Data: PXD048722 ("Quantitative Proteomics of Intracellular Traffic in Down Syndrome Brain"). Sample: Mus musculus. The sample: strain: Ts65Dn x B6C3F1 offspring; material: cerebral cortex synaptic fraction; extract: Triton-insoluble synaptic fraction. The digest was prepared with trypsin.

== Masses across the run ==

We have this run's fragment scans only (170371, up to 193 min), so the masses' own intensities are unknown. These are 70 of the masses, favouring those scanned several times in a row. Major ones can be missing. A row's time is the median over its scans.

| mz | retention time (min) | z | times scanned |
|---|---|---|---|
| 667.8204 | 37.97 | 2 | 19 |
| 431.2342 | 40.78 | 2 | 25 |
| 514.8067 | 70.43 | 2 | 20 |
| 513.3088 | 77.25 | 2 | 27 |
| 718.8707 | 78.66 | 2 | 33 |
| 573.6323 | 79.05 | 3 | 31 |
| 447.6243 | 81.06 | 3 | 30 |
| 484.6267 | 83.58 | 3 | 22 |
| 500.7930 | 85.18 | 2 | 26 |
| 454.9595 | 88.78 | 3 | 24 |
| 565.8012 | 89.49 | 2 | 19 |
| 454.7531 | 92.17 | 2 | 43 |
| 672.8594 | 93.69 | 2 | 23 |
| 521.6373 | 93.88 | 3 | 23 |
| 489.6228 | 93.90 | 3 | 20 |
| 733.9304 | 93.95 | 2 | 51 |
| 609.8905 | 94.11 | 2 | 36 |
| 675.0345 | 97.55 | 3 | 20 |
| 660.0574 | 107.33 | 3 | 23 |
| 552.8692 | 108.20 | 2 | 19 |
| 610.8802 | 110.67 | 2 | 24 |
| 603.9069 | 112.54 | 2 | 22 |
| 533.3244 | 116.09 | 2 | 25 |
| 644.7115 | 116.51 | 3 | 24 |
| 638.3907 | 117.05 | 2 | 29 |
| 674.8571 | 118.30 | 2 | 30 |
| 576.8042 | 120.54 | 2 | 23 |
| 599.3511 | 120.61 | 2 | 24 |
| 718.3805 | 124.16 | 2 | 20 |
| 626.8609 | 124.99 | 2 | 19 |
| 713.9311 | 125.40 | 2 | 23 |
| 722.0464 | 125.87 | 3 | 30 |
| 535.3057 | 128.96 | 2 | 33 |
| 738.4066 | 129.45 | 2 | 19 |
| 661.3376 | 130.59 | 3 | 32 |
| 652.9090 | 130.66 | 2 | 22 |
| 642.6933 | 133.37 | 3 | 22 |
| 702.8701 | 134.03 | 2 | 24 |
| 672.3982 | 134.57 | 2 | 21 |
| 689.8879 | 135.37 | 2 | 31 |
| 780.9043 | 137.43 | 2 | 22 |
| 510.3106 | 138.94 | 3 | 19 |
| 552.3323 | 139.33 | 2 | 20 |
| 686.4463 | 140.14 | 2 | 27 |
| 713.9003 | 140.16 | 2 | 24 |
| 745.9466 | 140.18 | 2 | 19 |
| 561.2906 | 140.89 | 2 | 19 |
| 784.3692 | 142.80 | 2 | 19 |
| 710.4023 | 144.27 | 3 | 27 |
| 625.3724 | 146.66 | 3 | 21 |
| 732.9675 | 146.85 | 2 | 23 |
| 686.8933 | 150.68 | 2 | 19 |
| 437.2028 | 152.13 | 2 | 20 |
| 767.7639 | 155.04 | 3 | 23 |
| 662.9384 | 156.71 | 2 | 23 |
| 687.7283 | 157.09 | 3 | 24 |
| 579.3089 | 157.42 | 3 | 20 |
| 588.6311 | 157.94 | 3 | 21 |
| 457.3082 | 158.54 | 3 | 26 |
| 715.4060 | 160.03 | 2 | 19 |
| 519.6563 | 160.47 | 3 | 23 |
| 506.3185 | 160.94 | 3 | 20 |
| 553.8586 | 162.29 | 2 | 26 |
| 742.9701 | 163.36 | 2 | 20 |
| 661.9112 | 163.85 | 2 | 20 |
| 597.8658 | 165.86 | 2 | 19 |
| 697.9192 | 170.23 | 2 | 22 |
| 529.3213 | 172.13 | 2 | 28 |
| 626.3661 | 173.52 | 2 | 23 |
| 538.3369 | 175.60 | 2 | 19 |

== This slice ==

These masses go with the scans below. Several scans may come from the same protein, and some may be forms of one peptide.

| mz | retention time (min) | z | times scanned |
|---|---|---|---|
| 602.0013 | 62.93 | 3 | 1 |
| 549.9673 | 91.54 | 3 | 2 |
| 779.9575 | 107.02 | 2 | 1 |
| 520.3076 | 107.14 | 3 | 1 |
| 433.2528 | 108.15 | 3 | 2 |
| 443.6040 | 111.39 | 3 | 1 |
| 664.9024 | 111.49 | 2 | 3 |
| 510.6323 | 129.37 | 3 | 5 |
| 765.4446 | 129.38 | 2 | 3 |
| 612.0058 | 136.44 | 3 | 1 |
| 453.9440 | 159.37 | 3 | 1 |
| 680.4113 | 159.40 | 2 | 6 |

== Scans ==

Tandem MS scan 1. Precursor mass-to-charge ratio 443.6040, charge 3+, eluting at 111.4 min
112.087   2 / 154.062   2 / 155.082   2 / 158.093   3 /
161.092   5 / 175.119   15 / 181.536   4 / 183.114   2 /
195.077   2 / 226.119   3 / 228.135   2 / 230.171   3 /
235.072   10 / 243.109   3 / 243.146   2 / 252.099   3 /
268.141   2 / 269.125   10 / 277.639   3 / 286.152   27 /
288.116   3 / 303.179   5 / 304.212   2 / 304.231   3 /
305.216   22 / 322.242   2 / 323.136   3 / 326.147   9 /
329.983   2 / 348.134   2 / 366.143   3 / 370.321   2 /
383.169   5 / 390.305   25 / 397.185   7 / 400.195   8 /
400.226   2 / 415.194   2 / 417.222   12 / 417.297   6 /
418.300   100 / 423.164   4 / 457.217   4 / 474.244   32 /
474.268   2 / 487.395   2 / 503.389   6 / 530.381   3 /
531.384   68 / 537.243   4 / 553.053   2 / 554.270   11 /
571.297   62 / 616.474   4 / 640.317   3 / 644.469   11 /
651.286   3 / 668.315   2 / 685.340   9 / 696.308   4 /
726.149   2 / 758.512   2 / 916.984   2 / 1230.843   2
Putative peptide: [+304.2071]-LLLNPGNQR (near certain, 99%)
From: Tyrosine-protein kinase Yes (Yes1, Q04736)
Fragment assignments:
- b(1), 418.300
- b(2), 531.384
- y(5), 571.297
- y(4), 474.244
- y(5)^2+, 286.152
- a(1), 390.305
- intact tag, 305.216
- y(1), 175.119
- y(3), 417.222
- b(3), 644.469
- y(5)-17, 554.270
- int. NPG, 269.125
- y(6), 685.340
- y(3)-17, 400.195
- int. PGNQ, 397.185
- a(2), 503.389
- y(2), 303.179
- int. NPGN, 383.169
- y(4)-17, 457.217
- a(3), 616.474
- y(1)-17, 158.093
- int. NQ, 243.109
- y(5)-17^2+, 277.639
- b(4), 758.512
- y(6)-17, 668.315
- int. LN, 228.135
- int. PG, 155.082
- Imm-R-17, 112.087

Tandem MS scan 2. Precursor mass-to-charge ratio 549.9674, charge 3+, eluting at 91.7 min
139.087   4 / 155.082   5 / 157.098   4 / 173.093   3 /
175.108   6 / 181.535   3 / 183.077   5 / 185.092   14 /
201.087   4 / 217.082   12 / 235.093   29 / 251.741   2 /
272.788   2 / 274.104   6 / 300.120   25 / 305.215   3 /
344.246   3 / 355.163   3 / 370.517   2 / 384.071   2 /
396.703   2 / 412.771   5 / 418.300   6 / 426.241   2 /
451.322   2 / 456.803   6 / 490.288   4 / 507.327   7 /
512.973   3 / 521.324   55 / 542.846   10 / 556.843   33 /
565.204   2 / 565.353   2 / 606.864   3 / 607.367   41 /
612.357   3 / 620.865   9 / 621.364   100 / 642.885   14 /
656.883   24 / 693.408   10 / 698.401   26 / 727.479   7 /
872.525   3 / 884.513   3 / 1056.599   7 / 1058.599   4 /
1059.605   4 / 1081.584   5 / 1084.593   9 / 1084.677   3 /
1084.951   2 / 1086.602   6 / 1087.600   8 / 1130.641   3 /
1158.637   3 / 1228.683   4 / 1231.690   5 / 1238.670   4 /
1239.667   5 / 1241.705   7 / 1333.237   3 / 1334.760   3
Putative peptide: [+304.2071]-LIRGPAEAEATTD (near certain, 99%)
From: Twinfilin-1 (Twf1, Q91YR1)
Fragment assignments:
- b(9)^2+, 621.364
- b(7)^2+, 521.324
- b(8)^2+, 556.843
- y(2), 235.093
- b(11)-18^2+, 698.401
- b(10)^2+, 656.883
- y(2)-18, 217.082
- b(4)-17, 727.479
- b(6)^2+, 456.803
- b(1), 418.300
- int. GP, 155.082
- int. AE-18, 183.077
- b(5)-17^2+, 412.771
- int. AE, 201.087
- int. AT, 173.093
- b(9)-18^2+, 612.357
- b(3)^2+, 344.246
- intact tag, 305.215
- int. GPAE, 355.163

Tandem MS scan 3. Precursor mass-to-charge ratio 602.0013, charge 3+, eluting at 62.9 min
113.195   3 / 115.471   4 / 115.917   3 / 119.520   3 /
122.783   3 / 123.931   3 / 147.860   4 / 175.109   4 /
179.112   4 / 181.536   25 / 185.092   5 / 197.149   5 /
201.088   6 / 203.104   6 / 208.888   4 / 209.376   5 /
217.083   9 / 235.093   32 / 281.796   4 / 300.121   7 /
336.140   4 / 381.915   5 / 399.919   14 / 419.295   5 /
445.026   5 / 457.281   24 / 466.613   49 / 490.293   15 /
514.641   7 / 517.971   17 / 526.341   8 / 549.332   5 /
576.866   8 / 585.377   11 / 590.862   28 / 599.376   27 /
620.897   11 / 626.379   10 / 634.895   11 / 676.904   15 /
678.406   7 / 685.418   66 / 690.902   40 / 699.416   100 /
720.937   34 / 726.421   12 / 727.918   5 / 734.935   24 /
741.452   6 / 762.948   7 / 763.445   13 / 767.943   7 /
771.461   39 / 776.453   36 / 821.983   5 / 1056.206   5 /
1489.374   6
Against scan 2, the neutral mass is about 156.10 Da heavier. Recurring here: scan 2's y(2). Moved by the same mass, divided by the ion's charge: scan 2's b(7)^2+ to 599.376 (b(8)^2+ here), b(8)^2+ to 634.895 (b(9)^2+ here), b(9)^2+ to 699.416 (b(10)^2+ here), b(10)^2+ to 734.935 (b(11)^2+ here).
Putative peptide: [+304.2071]-RLIRGPAEAEATTD (very likely, 90%)
From: Twinfilin-1 (Twf1, Q91YR1)
Fragment assignments:
- b(10)^2+, 699.416
- b(10)-17^2+, 690.902
- b(12)-18^2+, 776.453
- y(2), 235.093
- b(8)-17^2+, 590.862
- b(8)^2+, 599.376
- b(11)^2+, 734.935
- b(11)-17^2+, 726.421
- b(9)^2+, 634.895
- b(9)-17^2+, 626.379
- y(2)-18, 217.083
- b(7)-17^2+, 526.341
- int. TT, 203.104
- int. AE, 201.088
- int. TT-18, 185.092
- y(3), 336.140
- int. TT-28, 175.109

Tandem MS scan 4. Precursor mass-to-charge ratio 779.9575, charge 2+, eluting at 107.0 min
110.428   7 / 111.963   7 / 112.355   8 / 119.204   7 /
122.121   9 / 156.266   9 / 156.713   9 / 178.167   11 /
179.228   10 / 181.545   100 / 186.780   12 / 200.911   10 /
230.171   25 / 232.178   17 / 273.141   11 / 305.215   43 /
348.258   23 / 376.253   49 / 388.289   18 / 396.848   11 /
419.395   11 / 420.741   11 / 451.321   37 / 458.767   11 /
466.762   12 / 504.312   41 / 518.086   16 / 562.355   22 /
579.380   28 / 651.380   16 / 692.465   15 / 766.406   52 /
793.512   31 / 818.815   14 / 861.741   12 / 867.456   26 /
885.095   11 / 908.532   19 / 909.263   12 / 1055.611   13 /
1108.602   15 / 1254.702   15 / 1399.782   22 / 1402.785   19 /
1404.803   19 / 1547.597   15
Putative peptide: [+304.2071]-AQFDTLQK[+304.2071] (near certain, 99%)
From: Tyrosine-protein kinase Yes (Yes1, Q04736)
Fragment assignments:
- b(4), 766.406
- b(1), 376.253
- intact tag, 305.215
- b(2), 504.312
- y(1), 451.321
- y(4), 793.512
- y(2), 579.380
- b(5), 867.456
- a(1), 348.258
- y(2)-17, 562.355
- y(5), 908.532
- b(3), 651.380
- b(7), 1108.602
- y(3), 692.465
- y(6), 1055.611

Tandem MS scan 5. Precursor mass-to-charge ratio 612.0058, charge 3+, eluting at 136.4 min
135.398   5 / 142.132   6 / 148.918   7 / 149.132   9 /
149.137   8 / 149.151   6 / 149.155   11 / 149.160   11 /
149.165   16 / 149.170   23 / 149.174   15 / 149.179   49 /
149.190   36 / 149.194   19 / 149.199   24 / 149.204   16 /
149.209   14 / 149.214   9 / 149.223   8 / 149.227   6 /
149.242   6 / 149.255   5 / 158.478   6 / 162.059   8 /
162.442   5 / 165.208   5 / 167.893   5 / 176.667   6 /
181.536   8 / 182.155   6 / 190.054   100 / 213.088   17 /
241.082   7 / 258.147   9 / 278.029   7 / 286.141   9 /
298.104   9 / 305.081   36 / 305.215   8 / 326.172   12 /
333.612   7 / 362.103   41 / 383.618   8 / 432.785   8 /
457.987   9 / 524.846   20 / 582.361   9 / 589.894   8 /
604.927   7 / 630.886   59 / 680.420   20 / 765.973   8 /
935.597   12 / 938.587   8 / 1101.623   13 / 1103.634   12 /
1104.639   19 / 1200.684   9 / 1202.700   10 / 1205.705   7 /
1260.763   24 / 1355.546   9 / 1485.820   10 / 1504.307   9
Putative peptide: [+42.0106]-M[+15.9949]DGIVPDIAVGTK[+304.2071]R (near certain, 99%)
From: Polypyrimidine tract-binding protein 1 (Ptbp1, P17225)
Fragment assignments:
- b(1), 190.054
- y(9)^2+, 630.886
- b(3), 362.103
- b(2), 305.081
- y(9), 1260.763
- y(10)^2+, 680.420
- y(7)^2+, 524.846
- y(6), 935.597
- int. PDI, 326.172
- b(3)-64, 298.104
- int. DGI, 286.141
- int. VGT, 258.147
- y(8)^2+, 582.361
- y(5)^2+, 432.785
- a(1), 162.059
- intact tag, 305.215
- b(2)-64, 241.082

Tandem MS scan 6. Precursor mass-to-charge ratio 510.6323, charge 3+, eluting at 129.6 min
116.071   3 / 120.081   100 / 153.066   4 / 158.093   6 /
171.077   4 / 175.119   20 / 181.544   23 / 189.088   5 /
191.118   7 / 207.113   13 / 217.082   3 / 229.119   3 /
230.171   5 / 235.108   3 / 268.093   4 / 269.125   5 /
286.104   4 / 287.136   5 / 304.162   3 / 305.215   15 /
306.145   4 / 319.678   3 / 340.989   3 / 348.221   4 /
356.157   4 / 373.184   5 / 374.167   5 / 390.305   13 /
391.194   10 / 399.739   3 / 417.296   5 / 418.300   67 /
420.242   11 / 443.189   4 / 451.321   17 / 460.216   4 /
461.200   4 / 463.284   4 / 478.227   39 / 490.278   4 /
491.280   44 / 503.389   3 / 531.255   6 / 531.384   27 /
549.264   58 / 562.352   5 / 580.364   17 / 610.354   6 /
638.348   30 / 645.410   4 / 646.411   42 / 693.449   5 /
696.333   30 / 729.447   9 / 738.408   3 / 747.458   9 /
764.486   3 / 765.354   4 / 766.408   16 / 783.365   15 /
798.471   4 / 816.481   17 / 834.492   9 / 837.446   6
Putative peptide: [+304.2071]-DAFQALEK[+304.2071] (near certain, 99%)
From: Twinfilin-1 (Twf1, Q91YR1)
Fragment assignments:
- Imm-F, 120.081
- b(2), 491.280
- b(3), 638.348
- y(2), 580.364
- y(1), 451.321
- b(4), 766.408
- intact tag, 305.215
- b(1), 420.242
- y(4)-17, 747.458
- b(5), 837.446
- a(3), 610.354
- y(3), 693.449
- y(2)-18, 562.352
- a(2), 463.284
- a(4), 738.408
- y(4), 764.486
Apparently also in the isolation window: [+304.2071]-LLDTSFASSER (3+, m/z 510.61): y(1) 175.119, y(2) 304.162, y(3) 391.194, y(4) 478.227, b(2) 531.384, y(5) 549.264, b(3) 646.411, y(6) 696.333, y(7) 783.365, b(5) 834.492

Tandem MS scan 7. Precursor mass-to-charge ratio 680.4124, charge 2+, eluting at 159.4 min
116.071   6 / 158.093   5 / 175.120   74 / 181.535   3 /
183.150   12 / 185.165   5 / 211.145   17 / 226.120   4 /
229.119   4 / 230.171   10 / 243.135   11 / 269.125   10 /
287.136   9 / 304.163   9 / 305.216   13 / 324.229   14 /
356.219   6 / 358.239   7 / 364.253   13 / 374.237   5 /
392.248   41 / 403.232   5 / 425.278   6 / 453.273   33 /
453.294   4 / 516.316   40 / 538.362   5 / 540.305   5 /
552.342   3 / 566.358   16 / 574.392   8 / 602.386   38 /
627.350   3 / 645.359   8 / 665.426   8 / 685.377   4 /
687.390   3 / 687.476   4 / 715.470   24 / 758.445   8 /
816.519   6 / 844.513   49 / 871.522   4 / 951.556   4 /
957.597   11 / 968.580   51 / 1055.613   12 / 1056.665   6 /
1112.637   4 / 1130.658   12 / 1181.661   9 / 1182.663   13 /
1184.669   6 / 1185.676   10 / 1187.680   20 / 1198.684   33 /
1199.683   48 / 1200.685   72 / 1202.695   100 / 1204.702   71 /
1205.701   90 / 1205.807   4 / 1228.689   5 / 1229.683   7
Putative peptide: [+304.2071]-SPLLEIVER (near certain, 99%)
From: Twinfilin-1 (Twf1, Q91YR1)
Fragment assignments:
- y(1), 175.120
- y(8), 968.580
- b(5), 844.513
- b(1), 392.248
- y(4), 516.316
- b(3), 602.386
- int. PLLE, 453.273
- b(4), 715.470
- int. PLLEI, 566.358
- int. PLL, 324.229
- a(1), 364.253
- intact tag, 305.216
- b(6), 957.597
- y(2), 304.163
- y(2)-17, 287.136
- y(6), 758.445
- a(3), 574.392
- y(5), 645.359
- int. PLLEIV, 665.426
- int. LLE, 356.219
- b(7), 1056.665
- a(5), 816.519
- y(3), 403.232
- y(1)-17, 158.093
- y(7), 871.522
- a(4), 687.476
- y(8)-17, 951.556
- y(5)-18, 627.350

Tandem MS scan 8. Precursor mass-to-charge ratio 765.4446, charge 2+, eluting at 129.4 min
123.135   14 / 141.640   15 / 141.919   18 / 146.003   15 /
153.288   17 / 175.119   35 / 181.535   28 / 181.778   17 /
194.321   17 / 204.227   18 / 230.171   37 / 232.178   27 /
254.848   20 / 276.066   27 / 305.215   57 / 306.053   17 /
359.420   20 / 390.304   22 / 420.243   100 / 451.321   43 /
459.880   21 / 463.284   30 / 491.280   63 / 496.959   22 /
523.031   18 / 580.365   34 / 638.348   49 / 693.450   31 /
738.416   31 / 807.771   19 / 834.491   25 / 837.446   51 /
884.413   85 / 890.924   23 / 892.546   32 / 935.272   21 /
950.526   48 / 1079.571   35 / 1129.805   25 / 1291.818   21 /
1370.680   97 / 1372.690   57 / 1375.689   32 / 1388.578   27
The same neutral mass as scan 6, in a different charge state and at about the same time. Shared peaks include that scan's b(1), b(2), b(3), b(5), y(1), y(2) and y(3).
Putative peptide: [+304.2071]-DAFQALEK[+304.2071] (near certain, 99%)
From: Twinfilin-1 (Twf1, Q91YR1)
Fragment assignments:
- b(1), 420.243
- b(2), 491.280
- intact tag, 305.215
- b(5), 837.446
- b(3), 638.348
- b(6), 950.526
- y(1), 451.321
- b(7), 1079.571
- y(2), 580.365
- y(5), 892.546
- y(3), 693.450
- a(2), 463.284

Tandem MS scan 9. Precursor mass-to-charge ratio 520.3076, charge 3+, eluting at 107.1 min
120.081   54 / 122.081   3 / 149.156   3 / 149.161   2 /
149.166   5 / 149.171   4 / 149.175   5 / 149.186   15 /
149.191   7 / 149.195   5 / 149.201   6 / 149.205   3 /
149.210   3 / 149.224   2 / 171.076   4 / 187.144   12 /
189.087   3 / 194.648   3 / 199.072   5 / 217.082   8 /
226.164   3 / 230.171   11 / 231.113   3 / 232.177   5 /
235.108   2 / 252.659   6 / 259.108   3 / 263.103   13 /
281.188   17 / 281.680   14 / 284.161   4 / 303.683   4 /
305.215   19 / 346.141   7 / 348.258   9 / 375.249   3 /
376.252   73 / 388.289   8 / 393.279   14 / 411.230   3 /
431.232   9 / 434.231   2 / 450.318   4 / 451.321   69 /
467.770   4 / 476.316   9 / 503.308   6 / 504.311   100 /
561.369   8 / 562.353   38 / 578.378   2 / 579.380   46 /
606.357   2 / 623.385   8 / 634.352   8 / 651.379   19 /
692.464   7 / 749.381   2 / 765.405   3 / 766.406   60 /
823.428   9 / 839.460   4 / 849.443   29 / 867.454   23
The same neutral mass as scan 4, in a different charge state and at about the same time. Shared peaks include that scan's b(1), b(2), b(3), b(4), b(5), y(1), y(2) and y(3).
Putative peptide: [+304.2071]-AQFDTLQK[+304.2071] (near certain, 99%)
From: Tyrosine-protein kinase Yes (Yes1, Q04736)
Fragment assignments:
- b(2), 504.311
- b(1), 376.252
- y(1), 451.321
- b(4), 766.406
- Imm-F, 120.081
- y(2), 579.380
- y(2)-17, 562.353
- b(5)-18, 849.443
- b(5), 867.454
- b(3), 651.379
- intact tag, 305.215
- y(2)-17^2+, 281.680
- int. FD, 263.103
- a(1), 348.258
- a(2), 476.316
- b(3)-17, 634.352
- y(2)-18, 561.369
- a(3), 623.385
- int. DT, 217.082
- y(3), 692.464
- int. DT-18, 199.072
- a(5), 839.460
- y(1)^2+, 226.164
- int. DT-28, 189.087
- b(4)-17, 749.381
- int. FD-28, 235.108

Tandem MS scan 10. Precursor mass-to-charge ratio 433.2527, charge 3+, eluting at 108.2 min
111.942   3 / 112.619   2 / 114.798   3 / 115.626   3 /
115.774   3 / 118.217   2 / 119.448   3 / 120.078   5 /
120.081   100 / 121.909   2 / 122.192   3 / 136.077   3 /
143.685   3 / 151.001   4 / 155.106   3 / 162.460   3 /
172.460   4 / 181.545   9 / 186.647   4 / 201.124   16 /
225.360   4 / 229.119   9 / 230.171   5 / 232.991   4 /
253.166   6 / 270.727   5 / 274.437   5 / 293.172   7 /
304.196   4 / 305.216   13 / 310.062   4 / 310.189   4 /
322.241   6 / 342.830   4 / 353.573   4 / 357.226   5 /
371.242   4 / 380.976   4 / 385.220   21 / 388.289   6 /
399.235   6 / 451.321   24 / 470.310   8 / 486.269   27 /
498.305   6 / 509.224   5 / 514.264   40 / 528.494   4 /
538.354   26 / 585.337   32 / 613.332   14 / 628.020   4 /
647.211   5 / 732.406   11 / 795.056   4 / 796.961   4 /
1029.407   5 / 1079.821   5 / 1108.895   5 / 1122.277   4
Putative peptide: DLREVFSK[+304.2071] (near certain, 99%)
From: Transformer-2 protein homolog beta (Tra2b, P62996)
Fragment assignments:
- Imm-F, 120.081
- b(4), 514.264
- a(5), 585.337
- a(4), 486.269
- y(2), 538.354
- y(1), 451.321
- b(3), 385.220
- a(2), 201.124
- b(5), 613.332
- intact tag, 305.216
- b(2), 229.119
- int. LREV, 498.305
- int. LRE, 399.235
- a(3), 357.226

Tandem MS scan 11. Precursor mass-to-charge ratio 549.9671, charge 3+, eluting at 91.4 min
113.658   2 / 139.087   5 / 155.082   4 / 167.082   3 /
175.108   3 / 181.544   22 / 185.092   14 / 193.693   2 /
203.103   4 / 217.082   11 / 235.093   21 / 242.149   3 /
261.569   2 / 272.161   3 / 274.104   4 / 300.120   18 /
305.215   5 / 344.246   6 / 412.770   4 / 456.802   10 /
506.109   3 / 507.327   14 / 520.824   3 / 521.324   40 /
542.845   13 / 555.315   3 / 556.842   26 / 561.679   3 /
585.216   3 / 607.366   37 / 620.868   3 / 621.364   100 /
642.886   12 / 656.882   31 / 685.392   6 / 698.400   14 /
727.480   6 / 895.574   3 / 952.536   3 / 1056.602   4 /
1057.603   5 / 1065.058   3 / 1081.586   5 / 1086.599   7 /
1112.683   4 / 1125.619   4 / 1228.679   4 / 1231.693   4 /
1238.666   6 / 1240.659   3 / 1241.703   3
Same precursor as scan 2 and at about the same time. Shared peaks include scan 2's b(3)^2+, b(6)^2+, b(7)^2+, b(8)^2+, b(9)^2+, b(10)^2+ and y(2).
Putative peptide: [+304.2071]-LIRGPAEAEATTD (near certain, 99%)
From: Twinfilin-1 (Twf1, Q91YR1)
Fragment assignments:
- b(9)^2+, 621.364
- b(7)^2+, 521.324
- b(10)^2+, 656.882
- b(8)^2+, 556.842
- y(2), 235.093
- int. TT-18, 185.092
- b(11)-18^2+, 698.400
- y(2)-18, 217.082
- b(6)^2+, 456.802
- b(3)^2+, 344.246
- b(4)-17, 727.480
- intact tag, 305.215
- int. TT, 203.103
- b(5)-17^2+, 412.770
- b(8), 1112.683
- int. GP, 155.082
- int. TT-28, 175.108
- b(6)-17, 895.574

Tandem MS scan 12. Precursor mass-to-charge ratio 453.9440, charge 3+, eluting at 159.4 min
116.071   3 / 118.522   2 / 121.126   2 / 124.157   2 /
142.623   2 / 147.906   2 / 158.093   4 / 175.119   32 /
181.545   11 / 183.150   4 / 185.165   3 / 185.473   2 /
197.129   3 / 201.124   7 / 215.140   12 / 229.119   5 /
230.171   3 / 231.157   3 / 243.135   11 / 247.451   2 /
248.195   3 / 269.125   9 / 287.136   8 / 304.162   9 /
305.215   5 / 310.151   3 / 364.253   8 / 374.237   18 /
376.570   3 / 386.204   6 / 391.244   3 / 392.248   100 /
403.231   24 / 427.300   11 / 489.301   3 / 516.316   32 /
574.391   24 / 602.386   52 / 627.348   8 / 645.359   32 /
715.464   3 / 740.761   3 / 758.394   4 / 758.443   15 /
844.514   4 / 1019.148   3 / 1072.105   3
Same neutral mass as scan 7, in a different charge state and at about the same time. Shared peaks include scan 7's b(4), b(5), y(1), y(2), y(3), y(4), y(5) and y(6).
Putative peptide: [+304.2071]-SPLLEIVER (near certain, 99%)
From: Twinfilin-1 (Twf1, Q91YR1)
Fragment assignments:
- b(1), 392.248
- b(3), 602.386
- y(5), 645.359
- y(4), 516.316
- y(1), 175.119
- y(3), 403.231
- a(3), 574.391
- y(6), 758.443
- int. LE-28, 215.140
- int. LE, 243.135
- y(2), 304.162
- y(2)-17, 287.136
- y(5)-18, 627.348
- a(1), 364.253
- int. VE-28, 201.124
- y(3)-17, 386.204
- int. VE, 229.119
- intact tag, 305.215
- y(1)-17, 158.093
- b(5), 844.514
- b(2), 489.301
- b(4), 715.464

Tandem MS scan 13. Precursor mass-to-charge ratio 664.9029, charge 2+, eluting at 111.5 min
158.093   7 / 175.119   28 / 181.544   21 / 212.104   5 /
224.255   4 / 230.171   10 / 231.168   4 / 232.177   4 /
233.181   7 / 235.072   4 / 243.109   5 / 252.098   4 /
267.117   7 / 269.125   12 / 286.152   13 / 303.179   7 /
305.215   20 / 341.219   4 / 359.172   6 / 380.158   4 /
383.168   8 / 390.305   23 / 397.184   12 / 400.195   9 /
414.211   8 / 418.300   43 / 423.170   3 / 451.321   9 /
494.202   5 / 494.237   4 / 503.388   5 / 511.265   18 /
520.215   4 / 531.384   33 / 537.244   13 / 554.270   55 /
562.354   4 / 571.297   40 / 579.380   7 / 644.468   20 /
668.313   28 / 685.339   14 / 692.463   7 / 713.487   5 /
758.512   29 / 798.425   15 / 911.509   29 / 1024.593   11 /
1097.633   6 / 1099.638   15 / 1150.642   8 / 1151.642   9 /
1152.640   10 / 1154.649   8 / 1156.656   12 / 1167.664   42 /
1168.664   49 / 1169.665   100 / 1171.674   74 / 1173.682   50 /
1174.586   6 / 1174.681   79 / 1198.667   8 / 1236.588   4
The same neutral mass as scan 1, in a different charge state and at about the same time. Recurring here: scan 1's b(2), b(3), b(4), y(1), y(2), y(5), y(5)^2+ and y(6).
Putative peptide: [+304.2071]-LLLNPGNQR (near certain, 99%)
From: Tyrosine-protein kinase Yes (Yes1, Q04736)
Fragment assignments:
- y(5)-17, 554.270
- b(1), 418.300
- y(5), 571.297
- b(2), 531.384
- b(4), 758.512
- y(8), 911.509
- y(6)-17, 668.313
- y(1), 175.119
- a(1), 390.305
- intact tag, 305.215
- b(3), 644.468
- y(7), 798.425
- y(6), 685.339
- y(5)^2+, 286.152
- int. NPG, 269.125
- int. PGNQ, 397.184
- y(3)-17, 400.195
- int. NPGN, 383.168
- y(1)-17, 158.093
- y(2), 303.179
- a(2), 503.388
- int. LLN, 341.219

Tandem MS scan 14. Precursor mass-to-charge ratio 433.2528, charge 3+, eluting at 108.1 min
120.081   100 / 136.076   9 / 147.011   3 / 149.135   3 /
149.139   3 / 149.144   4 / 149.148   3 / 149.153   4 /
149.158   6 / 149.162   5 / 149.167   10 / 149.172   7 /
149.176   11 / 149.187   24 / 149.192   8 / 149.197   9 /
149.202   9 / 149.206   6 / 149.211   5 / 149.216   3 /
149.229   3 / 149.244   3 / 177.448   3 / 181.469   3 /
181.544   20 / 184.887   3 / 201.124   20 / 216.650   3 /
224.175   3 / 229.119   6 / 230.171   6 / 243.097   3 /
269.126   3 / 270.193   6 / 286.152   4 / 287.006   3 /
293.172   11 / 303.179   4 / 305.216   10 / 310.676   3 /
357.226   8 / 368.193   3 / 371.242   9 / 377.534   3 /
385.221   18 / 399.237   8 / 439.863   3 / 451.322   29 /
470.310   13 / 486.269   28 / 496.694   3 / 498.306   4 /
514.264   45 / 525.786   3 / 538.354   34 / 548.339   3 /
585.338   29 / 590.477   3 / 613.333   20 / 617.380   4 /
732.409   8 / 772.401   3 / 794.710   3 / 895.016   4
Same precursor as scan 10 and at about the same time. Recurring here: that scan's b(2), b(3), b(4), b(5), y(1) and y(2).
Putative peptide: DLREVFSK[+304.2071] (near certain, 99%)
From: Transformer-2 protein homolog beta (Tra2b, P62996)
Fragment assignments:
- Imm-F, 120.081
- b(4), 514.264
- y(2), 538.354
- y(1), 451.322
- a(5), 585.338
- a(4), 486.269
- b(5), 613.333
- a(2), 201.124
- b(3), 385.221
- intact tag, 305.216
- int. LRE, 399.237
- a(3), 357.226
- int. LR, 270.193
- b(2), 229.119
- int. RE, 286.152
- int. LREV, 498.306
- b(3)-17, 368.193

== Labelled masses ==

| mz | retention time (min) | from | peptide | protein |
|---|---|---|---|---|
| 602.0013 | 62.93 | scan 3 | [+304.2071]-RLIRGPAEAEATTD | Twf1 |
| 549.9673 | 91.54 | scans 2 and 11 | [+304.2071]-LIRGPAEAEATTD | Twf1 |
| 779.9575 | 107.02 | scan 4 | [+304.2071]-AQFDTLQK[+304.2071] | Yes1 |
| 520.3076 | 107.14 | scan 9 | [+304.2071]-AQFDTLQK[+304.2071] | Yes1 |
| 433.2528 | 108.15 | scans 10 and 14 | DLREVFSK[+304.2071] | Tra2b |
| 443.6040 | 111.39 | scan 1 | [+304.2071]-LLLNPGNQR | Yes1 |
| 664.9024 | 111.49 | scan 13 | [+304.2071]-LLLNPGNQR | Yes1 |
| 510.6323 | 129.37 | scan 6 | [+304.2071]-DAFQALEK[+304.2071] | Twf1 |
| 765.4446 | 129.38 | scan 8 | [+304.2071]-DAFQALEK[+304.2071] | Twf1 |
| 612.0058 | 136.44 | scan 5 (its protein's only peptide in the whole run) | [+42.0106]-M[+15.9949]DGIVPDIAVGTK[+304.2071]R | Ptbp1 (rests on one peptide) |
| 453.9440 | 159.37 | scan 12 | [+304.2071]-SPLLEIVER | Twf1 |
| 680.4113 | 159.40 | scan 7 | [+304.2071]-SPLLEIVER | Twf1 |

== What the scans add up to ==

- Scans 1, 4, 9 and 13: 2 peptides of Tyrosine-protein kinase Yes (Yes1, Q04736). These scans cover residues 169-177 and 226-233 of its 541 residues.
- Scans 2, 3, 6, 7, 8, 11 and 12: 4 peptides of Twinfilin-1 (Twf1, Q91YR1). These scans cover residues 185-192, 277-285 and 337-350 of its 350 residues.